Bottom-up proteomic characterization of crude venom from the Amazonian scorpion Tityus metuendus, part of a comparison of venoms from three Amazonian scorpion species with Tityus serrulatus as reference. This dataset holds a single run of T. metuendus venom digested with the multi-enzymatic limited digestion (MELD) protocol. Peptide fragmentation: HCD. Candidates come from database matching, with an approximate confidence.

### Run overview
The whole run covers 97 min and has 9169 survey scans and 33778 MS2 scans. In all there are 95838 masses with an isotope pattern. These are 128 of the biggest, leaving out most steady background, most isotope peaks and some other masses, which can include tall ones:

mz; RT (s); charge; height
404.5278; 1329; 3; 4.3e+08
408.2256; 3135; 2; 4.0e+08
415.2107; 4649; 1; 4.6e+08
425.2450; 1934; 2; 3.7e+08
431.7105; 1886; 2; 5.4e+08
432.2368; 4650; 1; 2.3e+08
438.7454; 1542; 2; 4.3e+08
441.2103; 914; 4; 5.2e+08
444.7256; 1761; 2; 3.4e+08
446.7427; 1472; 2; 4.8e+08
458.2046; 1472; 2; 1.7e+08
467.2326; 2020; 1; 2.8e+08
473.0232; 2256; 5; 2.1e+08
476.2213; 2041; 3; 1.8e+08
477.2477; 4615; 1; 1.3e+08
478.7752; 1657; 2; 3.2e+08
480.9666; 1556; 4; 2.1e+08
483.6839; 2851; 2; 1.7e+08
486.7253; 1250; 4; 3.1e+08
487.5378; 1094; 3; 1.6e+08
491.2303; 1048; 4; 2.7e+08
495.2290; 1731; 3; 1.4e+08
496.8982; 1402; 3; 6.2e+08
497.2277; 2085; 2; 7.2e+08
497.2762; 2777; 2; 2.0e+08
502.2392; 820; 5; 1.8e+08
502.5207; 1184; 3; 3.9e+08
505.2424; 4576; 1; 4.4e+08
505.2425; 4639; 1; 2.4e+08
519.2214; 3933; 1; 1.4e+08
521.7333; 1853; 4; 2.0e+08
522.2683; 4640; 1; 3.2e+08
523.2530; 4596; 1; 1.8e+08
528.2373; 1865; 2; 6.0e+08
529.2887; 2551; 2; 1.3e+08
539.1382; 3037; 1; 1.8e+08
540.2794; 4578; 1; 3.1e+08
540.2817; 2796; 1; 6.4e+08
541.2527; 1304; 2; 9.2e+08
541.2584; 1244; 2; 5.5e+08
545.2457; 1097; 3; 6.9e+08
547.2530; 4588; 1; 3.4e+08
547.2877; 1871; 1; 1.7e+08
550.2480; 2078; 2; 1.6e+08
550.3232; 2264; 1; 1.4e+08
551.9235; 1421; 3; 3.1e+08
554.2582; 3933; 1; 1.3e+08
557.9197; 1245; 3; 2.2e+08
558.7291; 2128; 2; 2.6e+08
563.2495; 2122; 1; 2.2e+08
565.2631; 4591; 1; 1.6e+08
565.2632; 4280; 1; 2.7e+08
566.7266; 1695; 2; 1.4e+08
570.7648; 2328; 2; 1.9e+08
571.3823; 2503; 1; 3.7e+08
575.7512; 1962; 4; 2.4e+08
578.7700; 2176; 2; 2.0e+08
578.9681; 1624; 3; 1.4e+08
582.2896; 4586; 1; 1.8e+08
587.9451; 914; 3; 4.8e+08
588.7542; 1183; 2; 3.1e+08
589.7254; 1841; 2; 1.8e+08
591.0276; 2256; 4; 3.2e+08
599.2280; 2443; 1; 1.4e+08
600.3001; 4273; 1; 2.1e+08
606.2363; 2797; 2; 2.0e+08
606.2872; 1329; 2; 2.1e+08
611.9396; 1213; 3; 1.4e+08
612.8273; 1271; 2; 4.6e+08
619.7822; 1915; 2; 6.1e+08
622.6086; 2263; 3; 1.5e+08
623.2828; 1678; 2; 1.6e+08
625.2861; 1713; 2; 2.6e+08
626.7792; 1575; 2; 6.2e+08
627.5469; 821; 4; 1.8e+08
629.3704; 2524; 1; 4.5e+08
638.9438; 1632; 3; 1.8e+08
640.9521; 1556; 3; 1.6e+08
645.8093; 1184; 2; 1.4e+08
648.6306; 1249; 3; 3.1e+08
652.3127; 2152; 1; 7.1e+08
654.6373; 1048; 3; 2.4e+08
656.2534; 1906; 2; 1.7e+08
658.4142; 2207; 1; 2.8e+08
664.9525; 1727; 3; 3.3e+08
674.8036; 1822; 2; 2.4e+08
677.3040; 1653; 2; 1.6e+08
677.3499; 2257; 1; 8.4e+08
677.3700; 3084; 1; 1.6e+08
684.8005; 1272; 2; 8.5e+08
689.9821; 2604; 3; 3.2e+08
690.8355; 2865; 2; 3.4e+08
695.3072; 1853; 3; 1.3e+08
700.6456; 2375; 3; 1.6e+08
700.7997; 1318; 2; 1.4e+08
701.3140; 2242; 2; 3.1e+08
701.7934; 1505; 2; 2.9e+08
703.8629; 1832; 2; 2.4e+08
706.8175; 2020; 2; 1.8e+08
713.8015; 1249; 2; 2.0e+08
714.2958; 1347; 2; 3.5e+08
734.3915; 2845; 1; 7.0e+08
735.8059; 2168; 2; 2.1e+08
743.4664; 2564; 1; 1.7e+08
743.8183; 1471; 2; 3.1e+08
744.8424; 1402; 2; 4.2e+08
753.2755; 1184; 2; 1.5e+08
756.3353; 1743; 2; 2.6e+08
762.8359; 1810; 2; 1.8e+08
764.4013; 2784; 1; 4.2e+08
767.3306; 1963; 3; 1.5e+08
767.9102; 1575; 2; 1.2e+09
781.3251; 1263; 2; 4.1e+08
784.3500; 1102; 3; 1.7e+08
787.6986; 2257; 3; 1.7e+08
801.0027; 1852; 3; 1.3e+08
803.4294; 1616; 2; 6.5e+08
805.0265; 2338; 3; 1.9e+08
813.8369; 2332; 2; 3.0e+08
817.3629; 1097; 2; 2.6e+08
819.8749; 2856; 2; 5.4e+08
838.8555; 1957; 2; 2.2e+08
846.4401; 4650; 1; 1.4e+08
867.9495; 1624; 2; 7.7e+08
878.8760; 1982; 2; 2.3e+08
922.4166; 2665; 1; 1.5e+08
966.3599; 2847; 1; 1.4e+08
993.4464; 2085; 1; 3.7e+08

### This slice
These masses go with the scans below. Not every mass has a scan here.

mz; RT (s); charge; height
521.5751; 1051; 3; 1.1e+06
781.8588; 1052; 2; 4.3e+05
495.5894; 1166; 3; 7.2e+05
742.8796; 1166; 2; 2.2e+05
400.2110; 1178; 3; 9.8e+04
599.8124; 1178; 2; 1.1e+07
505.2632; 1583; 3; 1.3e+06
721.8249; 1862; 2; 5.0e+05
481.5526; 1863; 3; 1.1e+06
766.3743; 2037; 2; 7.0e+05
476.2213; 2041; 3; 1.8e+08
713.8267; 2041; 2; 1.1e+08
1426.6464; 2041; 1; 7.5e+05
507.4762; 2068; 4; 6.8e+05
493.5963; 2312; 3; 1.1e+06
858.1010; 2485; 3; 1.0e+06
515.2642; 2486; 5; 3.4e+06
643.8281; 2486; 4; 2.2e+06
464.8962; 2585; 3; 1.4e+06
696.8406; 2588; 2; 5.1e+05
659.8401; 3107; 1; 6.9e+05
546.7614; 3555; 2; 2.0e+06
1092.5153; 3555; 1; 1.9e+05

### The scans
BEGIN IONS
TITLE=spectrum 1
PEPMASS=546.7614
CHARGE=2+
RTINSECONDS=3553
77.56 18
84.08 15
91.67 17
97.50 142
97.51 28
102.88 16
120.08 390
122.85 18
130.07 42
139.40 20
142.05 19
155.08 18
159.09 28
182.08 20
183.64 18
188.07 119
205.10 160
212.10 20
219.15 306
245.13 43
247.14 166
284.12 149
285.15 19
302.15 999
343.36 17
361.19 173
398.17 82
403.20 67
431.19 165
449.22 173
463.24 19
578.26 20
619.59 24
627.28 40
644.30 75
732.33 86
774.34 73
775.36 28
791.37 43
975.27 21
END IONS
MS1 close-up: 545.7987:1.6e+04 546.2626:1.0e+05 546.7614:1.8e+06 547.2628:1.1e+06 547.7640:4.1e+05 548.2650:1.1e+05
Matched peaks: 205.10 -> y1, 302.15 -> y2, 449.22 -> y3, 578.26 -> y4, 732.33 -> y6, 247.14 -> b2, 361.19 -> b3, 644.30 -> b6, 791.37 -> b7, 627.28 -> b6-NH3, 774.34 -> b7-NH3, 219.15 -> a2, 155.08 -> PG internal, 212.10 -> NP internal, 245.13 -> FP internal, 284.12 -> PGE internal, 398.17 -> NPGE internal, 431.19 -> PGEF internal, 120.08 -> imm(F), 159.09 -> imm(W)
Likeliest peptide: FVNPGEFPW, 0.95

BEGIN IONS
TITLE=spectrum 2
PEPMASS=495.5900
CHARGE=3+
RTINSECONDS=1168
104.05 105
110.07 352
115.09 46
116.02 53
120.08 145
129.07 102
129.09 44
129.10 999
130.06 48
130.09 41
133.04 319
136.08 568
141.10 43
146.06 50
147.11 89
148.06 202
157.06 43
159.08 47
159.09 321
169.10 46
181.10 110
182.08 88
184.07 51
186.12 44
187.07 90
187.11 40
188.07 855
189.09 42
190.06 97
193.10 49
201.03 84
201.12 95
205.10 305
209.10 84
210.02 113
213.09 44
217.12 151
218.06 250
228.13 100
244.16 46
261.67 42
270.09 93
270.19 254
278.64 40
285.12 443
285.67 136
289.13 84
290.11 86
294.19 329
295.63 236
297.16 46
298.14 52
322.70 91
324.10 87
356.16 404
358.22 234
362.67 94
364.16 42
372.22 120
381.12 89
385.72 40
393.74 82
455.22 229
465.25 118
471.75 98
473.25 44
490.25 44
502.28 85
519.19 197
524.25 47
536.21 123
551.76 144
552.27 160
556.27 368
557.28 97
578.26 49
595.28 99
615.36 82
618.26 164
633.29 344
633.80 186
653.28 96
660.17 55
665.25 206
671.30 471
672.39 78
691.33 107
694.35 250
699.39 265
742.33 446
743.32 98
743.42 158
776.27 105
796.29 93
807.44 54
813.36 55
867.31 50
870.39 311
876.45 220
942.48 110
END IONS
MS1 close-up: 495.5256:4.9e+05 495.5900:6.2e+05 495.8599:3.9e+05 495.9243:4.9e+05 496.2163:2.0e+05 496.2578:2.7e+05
Matched peaks: 148.06 -> y1, 285.12 -> y2, 356.16 -> y3, 455.22 -> y4, 556.27 -> y5, 278.64 -> y5++, 671.30 -> y6, 742.33 -> y7, 870.39 -> y9, 129.10 -> b2++, 186.12 -> b3++, 502.28 -> b4, 615.36 -> b5, 672.39 -> b6, 743.42 -> b7, 372.22 -> b7++, 465.25 -> b9++, 653.28 -> y6-H2O, 362.67 -> y7-H2O++, 104.05 -> imm(M), 110.07 -> imm(H)
Likeliest peptide: KKNMLGAADTVAHE, 0.99

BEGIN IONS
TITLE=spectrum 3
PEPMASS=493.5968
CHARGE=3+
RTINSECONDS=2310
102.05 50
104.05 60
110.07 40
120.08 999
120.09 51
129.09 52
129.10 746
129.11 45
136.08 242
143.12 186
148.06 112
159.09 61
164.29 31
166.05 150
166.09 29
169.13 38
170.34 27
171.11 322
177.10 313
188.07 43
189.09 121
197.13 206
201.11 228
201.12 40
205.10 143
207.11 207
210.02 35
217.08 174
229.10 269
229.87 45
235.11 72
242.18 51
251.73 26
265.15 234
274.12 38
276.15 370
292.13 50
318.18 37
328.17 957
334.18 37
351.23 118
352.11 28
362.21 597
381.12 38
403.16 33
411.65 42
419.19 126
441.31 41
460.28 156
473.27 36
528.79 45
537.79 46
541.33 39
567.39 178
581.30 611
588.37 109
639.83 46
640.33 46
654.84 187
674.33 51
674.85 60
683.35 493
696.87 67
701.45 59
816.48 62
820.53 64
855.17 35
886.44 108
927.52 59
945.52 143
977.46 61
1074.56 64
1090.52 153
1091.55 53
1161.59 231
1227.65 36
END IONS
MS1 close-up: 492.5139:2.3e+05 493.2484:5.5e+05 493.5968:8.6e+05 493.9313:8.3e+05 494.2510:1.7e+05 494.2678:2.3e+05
Matched peaks: 148.06 -> y1, 276.15 -> y2, 460.28 -> y4, 588.37 -> y5, 701.45 -> y6, 351.23 -> y6++, 816.48 -> y7, 945.52 -> y8, 473.27 -> y8++, 1074.56 -> y9, 537.79 -> y9++, 1161.59 -> y10, 581.30 -> y10++, 654.84 -> y11++, 683.35 -> y12++, 171.11 -> b2, 318.18 -> b3, 1090.52 -> b10, 927.52 -> y8-H2O, 528.79 -> y9-H2O++, 674.33 -> y12-H2O++, 143.12 -> a2, 177.10 -> GF-CO internal, 189.09 -> SE-CO internal, 205.10 -> GF internal, 207.11 -> FS-CO internal, 217.08 -> SE internal, 235.11 -> FS internal, 242.18 -> LK internal, 274.12 -> GFS-H2O internal, 292.13 -> GFS internal, 441.31 -> KAIK internal, 102.05 -> imm(E), 120.08 -> imm(F)
Likeliest peptide: LGFSEEDLKAIKE, 0.99

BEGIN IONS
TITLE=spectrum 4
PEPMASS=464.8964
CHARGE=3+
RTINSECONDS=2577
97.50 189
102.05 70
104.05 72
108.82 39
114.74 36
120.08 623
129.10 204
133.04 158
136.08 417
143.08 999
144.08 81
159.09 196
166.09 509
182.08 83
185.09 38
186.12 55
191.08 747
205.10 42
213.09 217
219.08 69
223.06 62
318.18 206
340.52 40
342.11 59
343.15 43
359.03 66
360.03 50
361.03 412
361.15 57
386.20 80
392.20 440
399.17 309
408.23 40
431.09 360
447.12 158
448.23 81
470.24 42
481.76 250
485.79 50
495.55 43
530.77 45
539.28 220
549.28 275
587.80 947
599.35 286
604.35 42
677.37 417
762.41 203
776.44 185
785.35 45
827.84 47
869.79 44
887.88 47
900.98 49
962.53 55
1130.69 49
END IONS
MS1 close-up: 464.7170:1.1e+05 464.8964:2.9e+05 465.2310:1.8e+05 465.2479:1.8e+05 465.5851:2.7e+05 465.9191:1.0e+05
Matched peaks: 448.23 -> y3, 549.28 -> y4, 677.37 -> y5, 776.44 -> y6, 962.53 -> y7, 481.76 -> y7++, 539.28 -> y8++, 587.80 -> y9++, 392.20 -> y9+++, 219.08 -> b2, 530.77 -> y8-NH3++, 191.08 -> a2, 399.17 -> PDW internal, 104.05 -> imm(M), 159.09 -> imm(W)
Likeliest peptide: SMPDWVKTWSR, 0.99

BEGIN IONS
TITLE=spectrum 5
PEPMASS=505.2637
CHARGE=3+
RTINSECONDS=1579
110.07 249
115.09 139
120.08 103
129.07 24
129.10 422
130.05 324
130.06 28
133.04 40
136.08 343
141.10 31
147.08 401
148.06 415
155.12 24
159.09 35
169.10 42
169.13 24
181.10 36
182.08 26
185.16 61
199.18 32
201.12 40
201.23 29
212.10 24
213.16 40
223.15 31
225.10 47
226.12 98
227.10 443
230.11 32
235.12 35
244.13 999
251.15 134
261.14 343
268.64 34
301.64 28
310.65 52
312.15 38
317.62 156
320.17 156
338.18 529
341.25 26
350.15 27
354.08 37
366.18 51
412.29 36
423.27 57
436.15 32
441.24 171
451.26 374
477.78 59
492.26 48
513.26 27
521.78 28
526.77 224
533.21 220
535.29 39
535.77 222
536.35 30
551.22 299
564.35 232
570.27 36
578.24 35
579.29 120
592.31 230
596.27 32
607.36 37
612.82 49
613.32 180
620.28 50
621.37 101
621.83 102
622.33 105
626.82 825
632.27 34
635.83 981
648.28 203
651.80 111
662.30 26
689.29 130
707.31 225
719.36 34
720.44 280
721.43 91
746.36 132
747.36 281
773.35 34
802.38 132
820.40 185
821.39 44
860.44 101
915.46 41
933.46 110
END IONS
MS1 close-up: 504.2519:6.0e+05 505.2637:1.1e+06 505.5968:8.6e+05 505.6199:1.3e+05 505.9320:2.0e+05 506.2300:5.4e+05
Matched peaks: 147.08 -> y1, 244.13 -> y2, 201.12 -> b2, 338.18 -> b3, 451.26 -> b4, 564.35 -> b5, 621.37 -> b6, 720.44 -> b7, 477.78 -> b9++, 535.29 -> b10++, 592.31 -> b12++, 635.83 -> b13++, 129.07 -> y1-H2O, 130.05 -> y1-NH3, 226.12 -> y2-H2O, 227.10 -> y2-NH3, 320.17 -> b3-H2O, 626.82 -> b13-H2O++, 423.27 -> a4, 536.35 -> a5, 223.15 -> HL-CO internal, 225.10 -> SH internal, 235.12 -> PH internal, 251.15 -> HL internal, 350.15 -> PHD internal, 551.22 -> PHDGGS internal, 110.07 -> imm(H)
Likeliest peptide: ISHLLGVPHDGGSPQ, 0.99

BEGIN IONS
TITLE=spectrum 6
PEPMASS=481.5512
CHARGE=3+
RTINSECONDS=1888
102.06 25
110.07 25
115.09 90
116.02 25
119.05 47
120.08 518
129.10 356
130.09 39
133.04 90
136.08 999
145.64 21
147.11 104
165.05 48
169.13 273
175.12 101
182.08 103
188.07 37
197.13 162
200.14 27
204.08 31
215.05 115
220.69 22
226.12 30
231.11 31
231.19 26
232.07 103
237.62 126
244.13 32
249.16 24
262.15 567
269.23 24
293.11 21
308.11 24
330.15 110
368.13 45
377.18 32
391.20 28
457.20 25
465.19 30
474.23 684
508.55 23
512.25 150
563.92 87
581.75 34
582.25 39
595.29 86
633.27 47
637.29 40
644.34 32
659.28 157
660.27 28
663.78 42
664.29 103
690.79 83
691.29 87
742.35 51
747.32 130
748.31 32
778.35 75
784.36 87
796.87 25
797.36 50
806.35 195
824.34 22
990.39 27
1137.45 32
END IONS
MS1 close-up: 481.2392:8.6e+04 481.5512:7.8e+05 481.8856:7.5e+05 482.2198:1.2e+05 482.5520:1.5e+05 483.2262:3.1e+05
Matched peaks: 175.12 -> y1, 262.15 -> y2, 377.18 -> y3, 474.23 -> y4, 237.62 -> y4++, 637.29 -> y5, 784.36 -> y6, 512.25 -> b4, 659.28 -> b5, 330.15 -> b5++, 806.35 -> b6, 457.20 -> y4-NH3, 595.29 -> b5-CH4SO, 742.35 -> b6-CH4SO, 368.13 -> GYM(ox) internal, 120.08 -> imm(F), 136.08 -> imm(Y)
Likeliest peptide: KYGYM(ox)FYPDSR, 0.98

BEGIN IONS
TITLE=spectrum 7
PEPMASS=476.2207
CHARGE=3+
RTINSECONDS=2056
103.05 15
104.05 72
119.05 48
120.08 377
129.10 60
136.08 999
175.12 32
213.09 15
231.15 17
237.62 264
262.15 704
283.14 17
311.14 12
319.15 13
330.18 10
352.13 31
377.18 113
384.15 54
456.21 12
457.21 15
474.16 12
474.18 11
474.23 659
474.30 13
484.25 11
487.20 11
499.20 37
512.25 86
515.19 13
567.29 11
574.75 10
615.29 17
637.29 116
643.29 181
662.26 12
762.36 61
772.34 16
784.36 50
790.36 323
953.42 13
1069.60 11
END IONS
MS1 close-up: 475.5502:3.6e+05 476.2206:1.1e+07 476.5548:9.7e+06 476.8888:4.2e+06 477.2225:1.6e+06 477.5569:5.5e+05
Compared with scan 6, this peptide measures about 15.99 Da lighter. Recurring here: scan 6's b4, y1, y2, y3, y4, y4++, y5 and y6. Shifted by that mass: that scan's b5 to 643.29, b6 to 790.36.
Matched peaks: 175.12 -> y1, 262.15 -> y2, 377.18 -> y3, 474.23 -> y4, 237.62 -> y4++, 637.29 -> y5, 319.15 -> y5++, 784.36 -> y6, 512.25 -> b4, 643.29 -> b5, 790.36 -> b6, 953.42 -> b7, 457.21 -> y4-NH3, 772.34 -> b6-H2O, 484.25 -> a4, 615.29 -> a5, 762.36 -> a6, 213.09 -> PD internal, 283.14 -> FY-CO internal, 311.14 -> FY internal, 352.13 -> GYM internal, 384.15 -> YGY internal, 499.20 -> GYMF internal, 515.19 -> YGYM internal, 104.05 -> imm(M), 120.08 -> imm(F), 136.08 -> imm(Y)
Likeliest peptide: KYGYMFYPDSR, 0.98

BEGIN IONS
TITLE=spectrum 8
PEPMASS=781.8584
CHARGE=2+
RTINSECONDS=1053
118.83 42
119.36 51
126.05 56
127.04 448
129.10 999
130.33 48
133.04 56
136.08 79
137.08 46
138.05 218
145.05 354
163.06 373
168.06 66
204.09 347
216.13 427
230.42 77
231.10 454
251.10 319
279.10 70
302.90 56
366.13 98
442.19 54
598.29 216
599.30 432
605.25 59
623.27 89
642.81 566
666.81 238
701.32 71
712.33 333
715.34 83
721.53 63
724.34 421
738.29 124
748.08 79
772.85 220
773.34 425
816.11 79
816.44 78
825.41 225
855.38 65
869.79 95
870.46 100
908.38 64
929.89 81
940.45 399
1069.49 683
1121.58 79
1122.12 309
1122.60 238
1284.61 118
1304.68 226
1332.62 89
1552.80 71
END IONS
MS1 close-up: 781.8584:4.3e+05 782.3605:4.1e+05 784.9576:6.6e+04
Matched peaks: 231.10 -> y2, 442.19 -> y4, 598.29 -> y5, 712.33 -> y6, 825.41 -> y7, 940.45 -> y8, 1069.49 -> y9, 599.30 -> y10++, 1284.61 -> y11, 642.81 -> y11++, 724.34 -> y12++, 279.10 -> b2, 366.13 -> b3, 623.27 -> b5, 738.29 -> b6, 1332.62 -> b11, 666.81 -> b11++, 715.34 -> b12++, 605.25 -> b5-H2O, 251.10 -> a2, 772.85 -> precursor-H2O++, 773.34 -> precursor-NH3++, 216.13 -> SK internal, 136.08 -> imm(Y)
Likeliest peptide: DYSKEDINRPNPD, 0.99

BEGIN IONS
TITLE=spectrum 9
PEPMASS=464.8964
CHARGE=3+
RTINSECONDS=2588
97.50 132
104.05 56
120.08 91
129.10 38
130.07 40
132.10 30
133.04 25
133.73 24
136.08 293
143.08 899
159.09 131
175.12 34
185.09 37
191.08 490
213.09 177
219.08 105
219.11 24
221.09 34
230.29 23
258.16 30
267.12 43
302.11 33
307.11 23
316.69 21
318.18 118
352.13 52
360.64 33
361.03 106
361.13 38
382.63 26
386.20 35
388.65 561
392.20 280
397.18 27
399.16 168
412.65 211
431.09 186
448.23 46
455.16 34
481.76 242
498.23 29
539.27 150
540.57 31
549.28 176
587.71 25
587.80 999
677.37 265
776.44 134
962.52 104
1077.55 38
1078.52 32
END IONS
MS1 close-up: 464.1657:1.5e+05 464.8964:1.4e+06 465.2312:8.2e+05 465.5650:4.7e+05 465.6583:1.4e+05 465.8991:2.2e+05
Same precursor as scan 4 and at about the same time. Recurring here: that scan's y4, y5, y6, y7, y7++, y8++, y9++ and y9+++.
Matched peaks: 175.12 -> y1, 448.23 -> y3, 549.28 -> y4, 677.37 -> y5, 776.44 -> y6, 962.52 -> y7, 481.76 -> y7++, 1077.55 -> y8, 539.27 -> y8++, 587.80 -> y9++, 392.20 -> y9+++, 219.08 -> b2, 191.08 -> a2, 185.09 -> PD-CO internal, 213.09 -> PD internal, 302.11 -> DW internal, 399.16 -> PDW internal, 498.23 -> PDWV internal, 104.05 -> imm(M), 159.09 -> imm(W)
Likeliest peptide: SMPDWVKTWSR, 0.99

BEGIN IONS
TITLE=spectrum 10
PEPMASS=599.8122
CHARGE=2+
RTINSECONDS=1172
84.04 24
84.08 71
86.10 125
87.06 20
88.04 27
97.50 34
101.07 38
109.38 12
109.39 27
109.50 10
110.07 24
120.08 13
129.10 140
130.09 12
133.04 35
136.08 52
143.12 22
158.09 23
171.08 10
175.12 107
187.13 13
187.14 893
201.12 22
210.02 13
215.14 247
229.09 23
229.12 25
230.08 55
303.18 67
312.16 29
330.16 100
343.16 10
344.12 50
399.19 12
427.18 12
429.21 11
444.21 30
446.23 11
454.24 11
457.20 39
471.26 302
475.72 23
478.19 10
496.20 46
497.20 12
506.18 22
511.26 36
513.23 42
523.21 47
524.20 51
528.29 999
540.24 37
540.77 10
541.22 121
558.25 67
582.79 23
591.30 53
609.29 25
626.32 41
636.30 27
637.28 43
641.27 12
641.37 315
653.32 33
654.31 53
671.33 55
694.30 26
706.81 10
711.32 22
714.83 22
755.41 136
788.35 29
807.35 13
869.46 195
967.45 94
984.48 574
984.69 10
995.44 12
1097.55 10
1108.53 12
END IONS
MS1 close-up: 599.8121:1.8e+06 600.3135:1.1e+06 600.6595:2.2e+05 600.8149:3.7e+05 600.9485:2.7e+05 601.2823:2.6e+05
Matched peaks: 175.12 -> y1, 303.18 -> y2, 471.26 -> y4, 528.29 -> y5, 641.37 -> y6, 755.41 -> y7, 869.46 -> y8, 984.48 -> y9, 215.14 -> b2, 330.16 -> b3, 444.21 -> b4, 558.25 -> b5, 671.33 -> b6, 158.09 -> y1-NH3, 454.24 -> y4-NH3, 511.26 -> y5-NH3, 967.45 -> y9-NH3, 540.77 -> y10-NH3++, 312.16 -> b3-H2O, 427.18 -> b4-NH3, 540.24 -> b5-H2O, 541.22 -> b5-NH3, 653.32 -> b6-H2O, 654.31 -> b6-NH3, 187.14 -> a2, 591.30 -> precursor-NH3++, 201.12 -> LD-CO internal, 229.09 -> NN internal, 229.12 -> LD internal, 230.08 -> DN internal, 343.16 -> LDN internal, 344.12 -> DNN internal, 457.20 -> LDNN internal, 84.04 -> imm(Q-NH3), 86.10 -> imm(L/I), 87.06 -> imm(N), 88.04 -> imm(D), 101.07 -> imm(Q)
Likeliest peptide: TLDNNLGPAQR, 0.99

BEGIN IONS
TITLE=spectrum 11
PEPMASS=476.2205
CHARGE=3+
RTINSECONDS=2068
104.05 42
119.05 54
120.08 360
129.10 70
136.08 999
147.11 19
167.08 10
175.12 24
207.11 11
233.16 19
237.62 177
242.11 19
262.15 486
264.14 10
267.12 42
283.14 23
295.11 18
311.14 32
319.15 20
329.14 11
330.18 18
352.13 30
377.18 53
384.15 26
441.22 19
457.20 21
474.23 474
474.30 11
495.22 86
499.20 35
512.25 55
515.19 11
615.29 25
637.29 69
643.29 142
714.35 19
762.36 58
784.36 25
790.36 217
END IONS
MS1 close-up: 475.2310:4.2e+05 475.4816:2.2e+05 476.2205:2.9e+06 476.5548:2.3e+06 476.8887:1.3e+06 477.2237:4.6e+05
Same precursor as scan 7 and at about the same time. The peaks in common include that scan's y1, y2, y3, y4, y4++, y5, y5++ and y6.
Matched peaks: 175.12 -> y1, 262.15 -> y2, 377.18 -> y3, 474.23 -> y4, 237.62 -> y4++, 637.29 -> y5, 319.15 -> y5++, 784.36 -> y6, 512.25 -> b4, 643.29 -> b5, 790.36 -> b6, 457.20 -> y4-NH3, 495.22 -> b4-NH3, 615.29 -> a5, 762.36 -> a6, 267.12 -> YM-CO internal, 283.14 -> FY-CO internal, 295.11 -> YM internal, 311.14 -> FY internal, 352.13 -> GYM internal, 384.15 -> YGY internal, 499.20 -> GYMF internal, 515.19 -> YGYM internal, 104.05 -> imm(M), 120.08 -> imm(F), 136.08 -> imm(Y)
Likeliest peptide: KYGYMFYPDSR, 0.98

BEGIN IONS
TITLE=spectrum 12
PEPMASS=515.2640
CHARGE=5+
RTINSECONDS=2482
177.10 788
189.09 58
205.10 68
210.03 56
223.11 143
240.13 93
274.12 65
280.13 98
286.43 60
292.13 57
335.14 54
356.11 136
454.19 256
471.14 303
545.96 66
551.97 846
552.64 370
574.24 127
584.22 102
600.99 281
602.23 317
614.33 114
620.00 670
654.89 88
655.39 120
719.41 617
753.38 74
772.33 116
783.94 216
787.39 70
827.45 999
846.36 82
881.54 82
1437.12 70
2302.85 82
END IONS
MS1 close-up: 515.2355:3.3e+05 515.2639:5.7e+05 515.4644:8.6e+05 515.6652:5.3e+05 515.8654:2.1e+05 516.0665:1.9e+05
Matched peaks: 881.54 -> y7, 654.89 -> y11++, 719.41 -> y12++, 783.94 -> y13++, 827.45 -> y14++, 551.97 -> y14+++, 600.99 -> y15+++, 620.00 -> y16+++, 602.23 -> b5, 772.33 -> b7, 356.11 -> b3-H2O, 471.14 -> b4-H2O, 584.22 -> b5-H2O, 574.24 -> a5, 177.10 -> GF-CO internal, 205.10 -> GF internal, 274.12 -> GFS-H2O internal, 292.13 -> GFS internal
Likeliest peptide: EEDDLLGFSEEDLKAIKEHRAK, 0.90

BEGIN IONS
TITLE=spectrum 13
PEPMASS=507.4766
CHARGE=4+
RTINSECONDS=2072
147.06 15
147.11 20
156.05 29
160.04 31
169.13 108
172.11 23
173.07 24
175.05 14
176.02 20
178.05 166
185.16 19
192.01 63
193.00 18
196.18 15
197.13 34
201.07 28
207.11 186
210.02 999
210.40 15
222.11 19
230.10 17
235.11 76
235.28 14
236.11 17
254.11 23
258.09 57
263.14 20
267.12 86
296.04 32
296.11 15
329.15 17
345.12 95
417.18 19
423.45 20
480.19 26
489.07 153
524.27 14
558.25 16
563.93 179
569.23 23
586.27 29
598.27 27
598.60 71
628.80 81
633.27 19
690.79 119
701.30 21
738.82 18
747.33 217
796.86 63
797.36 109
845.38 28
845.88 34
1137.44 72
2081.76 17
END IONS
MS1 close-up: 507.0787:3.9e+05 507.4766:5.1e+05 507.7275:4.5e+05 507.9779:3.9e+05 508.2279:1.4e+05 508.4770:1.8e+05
Matched peaks: 1137.44 -> y10, 569.23 -> y10++, 633.27 -> y11++, 690.79 -> y12++, 747.33 -> y13++, 796.86 -> y14++, 845.38 -> y15++, 563.93 -> y15+++, 598.27 -> y16+++, 235.11 -> b2, 738.82 -> y13-NH3++, 207.11 -> a2, 797.36 -> y14++ M+1, 845.88 -> y15++ M+1
Likeliest peptide: YACPVIDKFCEDHCAAKN, 0.90

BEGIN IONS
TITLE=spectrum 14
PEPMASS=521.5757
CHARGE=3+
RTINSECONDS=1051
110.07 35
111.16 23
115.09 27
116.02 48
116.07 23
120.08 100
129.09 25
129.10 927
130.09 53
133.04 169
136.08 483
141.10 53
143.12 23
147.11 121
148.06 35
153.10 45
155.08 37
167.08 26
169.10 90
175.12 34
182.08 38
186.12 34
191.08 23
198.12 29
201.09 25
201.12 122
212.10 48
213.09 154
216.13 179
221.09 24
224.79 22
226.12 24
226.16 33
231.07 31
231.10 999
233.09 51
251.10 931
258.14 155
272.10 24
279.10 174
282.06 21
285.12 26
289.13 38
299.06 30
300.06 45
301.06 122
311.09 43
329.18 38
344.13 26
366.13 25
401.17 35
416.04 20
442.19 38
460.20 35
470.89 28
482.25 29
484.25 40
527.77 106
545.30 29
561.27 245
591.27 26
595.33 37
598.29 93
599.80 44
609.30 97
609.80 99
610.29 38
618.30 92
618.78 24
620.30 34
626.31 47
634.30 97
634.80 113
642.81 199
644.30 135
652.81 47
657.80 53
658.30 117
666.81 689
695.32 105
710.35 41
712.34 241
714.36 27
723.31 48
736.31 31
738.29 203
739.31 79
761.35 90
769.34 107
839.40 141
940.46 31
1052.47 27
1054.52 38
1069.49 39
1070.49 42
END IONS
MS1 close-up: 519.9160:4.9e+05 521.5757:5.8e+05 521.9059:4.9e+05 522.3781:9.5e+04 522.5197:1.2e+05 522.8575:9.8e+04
Same neutral mass as scan 8, in a different charge state and at about the same time. The peaks in common include that scan's b6, b11++, y2, y4, y5, y6, y9 and y11++.
Matched peaks: 231.10 -> y2, 442.19 -> y4, 598.29 -> y5, 712.34 -> y6, 1069.49 -> y9, 642.81 -> y11++, 279.10 -> b2, 366.13 -> b3, 738.29 -> b6, 561.27 -> b9++, 609.80 -> b10++, 666.81 -> b11++, 213.09 -> y2-H2O, 695.32 -> y6-NH3, 1052.47 -> y9-NH3, 634.30 -> y11-NH3++, 657.80 -> b11-H2O++, 658.30 -> b11-NH3++, 251.10 -> a2, 198.12 -> SK-H2O internal, 212.10 -> PN internal, 216.13 -> SK internal, 258.14 -> KE internal, 460.20 -> SKED internal, 482.25 -> NRPN internal, 136.08 -> imm(Y), 634.80 -> y11-NH3++ M+1, 1070.49 -> y9 M+1
Likeliest peptide: DYSKEDINRPNPD, 0.99

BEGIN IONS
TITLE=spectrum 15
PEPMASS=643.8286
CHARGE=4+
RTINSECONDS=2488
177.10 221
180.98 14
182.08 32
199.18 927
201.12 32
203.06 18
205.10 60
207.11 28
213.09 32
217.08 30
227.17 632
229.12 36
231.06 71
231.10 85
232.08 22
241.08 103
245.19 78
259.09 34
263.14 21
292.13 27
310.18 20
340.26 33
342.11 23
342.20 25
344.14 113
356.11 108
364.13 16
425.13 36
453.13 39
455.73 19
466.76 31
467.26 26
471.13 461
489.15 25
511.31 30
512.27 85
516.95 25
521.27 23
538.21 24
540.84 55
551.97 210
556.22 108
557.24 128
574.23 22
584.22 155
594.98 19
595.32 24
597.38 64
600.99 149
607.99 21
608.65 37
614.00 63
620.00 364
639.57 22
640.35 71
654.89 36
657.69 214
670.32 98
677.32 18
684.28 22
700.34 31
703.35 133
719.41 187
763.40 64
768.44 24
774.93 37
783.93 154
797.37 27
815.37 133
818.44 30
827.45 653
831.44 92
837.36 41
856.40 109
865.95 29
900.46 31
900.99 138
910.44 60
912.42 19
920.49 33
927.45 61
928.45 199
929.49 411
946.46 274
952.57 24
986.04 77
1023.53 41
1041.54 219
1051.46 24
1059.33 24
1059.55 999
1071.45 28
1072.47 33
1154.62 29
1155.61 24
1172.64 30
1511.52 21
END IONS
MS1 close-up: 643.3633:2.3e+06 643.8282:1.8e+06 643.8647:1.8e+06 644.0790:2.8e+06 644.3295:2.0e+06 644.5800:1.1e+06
Same neutral mass as scan 12, at another charge and at about the same time. The peaks in common include scan 12's y11++, y12++, y13++, y14++, y14+++, y15+++ and y16+++.
Matched peaks: 511.31 -> y4, 640.35 -> y5, 768.44 -> y6, 952.57 -> y8, 540.84 -> y9++, 597.38 -> y10++, 654.89 -> y11++, 719.41 -> y12++, 783.93 -> y13++, 827.45 -> y14++, 551.97 -> y14+++, 900.99 -> y15++, 600.99 -> y15+++, 929.49 -> y16++, 620.00 -> y16+++, 986.04 -> y17++, 657.69 -> y17+++, 259.09 -> b2, 489.15 -> b4, 201.12 -> y2-NH3, 774.93 -> y13-H2O++, 818.44 -> y14-H2O++, 920.49 -> y16-H2O++, 241.08 -> b2-H2O, 356.11 -> b3-H2O, 471.13 -> b4-H2O, 584.22 -> b5-H2O, 231.10 -> a2, 639.57 -> precursor-NH3++++, 292.13 -> GFS internal, 342.20 -> DLL internal, 344.14 -> DDL internal
Likeliest peptide: EEDDLLGFSEEDLKAIKEHRAK, 0.99

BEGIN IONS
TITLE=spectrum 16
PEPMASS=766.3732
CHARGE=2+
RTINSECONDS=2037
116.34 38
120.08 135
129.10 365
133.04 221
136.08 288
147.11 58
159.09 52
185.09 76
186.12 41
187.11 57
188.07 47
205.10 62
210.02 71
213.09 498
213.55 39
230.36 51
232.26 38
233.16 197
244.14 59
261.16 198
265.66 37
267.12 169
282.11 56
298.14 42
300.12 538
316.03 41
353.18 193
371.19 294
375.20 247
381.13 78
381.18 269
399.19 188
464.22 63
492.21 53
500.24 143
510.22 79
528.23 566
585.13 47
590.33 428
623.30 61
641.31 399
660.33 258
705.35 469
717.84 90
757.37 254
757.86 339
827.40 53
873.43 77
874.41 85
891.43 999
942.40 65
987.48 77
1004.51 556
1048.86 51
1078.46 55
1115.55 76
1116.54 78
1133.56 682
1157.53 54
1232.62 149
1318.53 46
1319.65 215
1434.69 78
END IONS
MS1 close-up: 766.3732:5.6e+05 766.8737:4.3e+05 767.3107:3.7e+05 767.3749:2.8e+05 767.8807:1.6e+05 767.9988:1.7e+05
Matched peaks: 147.11 -> y1, 261.16 -> y2, 375.20 -> y3, 590.33 -> y5, 705.35 -> y6, 353.18 -> y6++, 891.43 -> y7, 1004.51 -> y8, 1133.56 -> y9, 1232.62 -> y10, 1319.65 -> y11, 660.33 -> y11++, 1434.69 -> y12, 717.84 -> y12++, 213.09 -> b2, 300.12 -> b3, 399.19 -> b4, 528.23 -> b5, 641.31 -> b6, 827.40 -> b7, 1157.53 -> b10, 129.10 -> y1-H2O, 873.43 -> y7-H2O, 874.41 -> y7-NH3, 987.48 -> y8-NH3, 1115.55 -> y9-H2O, 1116.54 -> y9-NH3, 282.11 -> b3-H2O, 381.18 -> b4-H2O, 510.22 -> b5-H2O, 623.30 -> b6-H2O, 185.09 -> a2, 371.19 -> a4, 500.24 -> a5, 757.37 -> precursor-H2O++, 757.86 -> precursor-NH3++, 187.11 -> SV internal, 159.09 -> imm(W)
Likeliest peptide: PDSVEIWDSKNNK, 0.99

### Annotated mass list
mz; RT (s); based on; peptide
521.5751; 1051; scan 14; DYSKEDINRPNPD
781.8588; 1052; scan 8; DYSKEDINRPNPD
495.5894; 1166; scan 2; KKNMLGAADTVAHE
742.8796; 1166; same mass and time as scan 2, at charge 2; KKNMLGAADTVAHE
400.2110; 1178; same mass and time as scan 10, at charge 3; TLDNNLGPAQR
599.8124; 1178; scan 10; TLDNNLGPAQR
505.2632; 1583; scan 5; ISHLLGVPHDGGSPQ
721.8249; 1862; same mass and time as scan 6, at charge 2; KYGYM(ox)FYPDSR
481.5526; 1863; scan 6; KYGYM(ox)FYPDSR
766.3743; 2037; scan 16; PDSVEIWDSKNNK
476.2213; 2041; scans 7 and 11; KYGYMFYPDSR
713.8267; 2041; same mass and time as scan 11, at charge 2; KYGYMFYPDSR
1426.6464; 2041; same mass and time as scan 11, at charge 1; KYGYMFYPDSR
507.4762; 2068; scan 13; YACPVIDKFCEDHCAAKN
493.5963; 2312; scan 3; LGFSEEDLKAIKE
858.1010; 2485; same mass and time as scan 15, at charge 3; EEDDLLGFSEEDLKAIKEHRAK
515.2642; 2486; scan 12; EEDDLLGFSEEDLKAIKEHRAK
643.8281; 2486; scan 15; EEDDLLGFSEEDLKAIKEHRAK
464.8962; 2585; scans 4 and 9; SMPDWVKTWSR
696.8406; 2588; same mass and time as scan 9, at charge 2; SMPDWVKTWSR
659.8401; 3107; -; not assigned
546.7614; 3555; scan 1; FVNPGEFPW
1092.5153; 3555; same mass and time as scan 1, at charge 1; FVNPGEFPW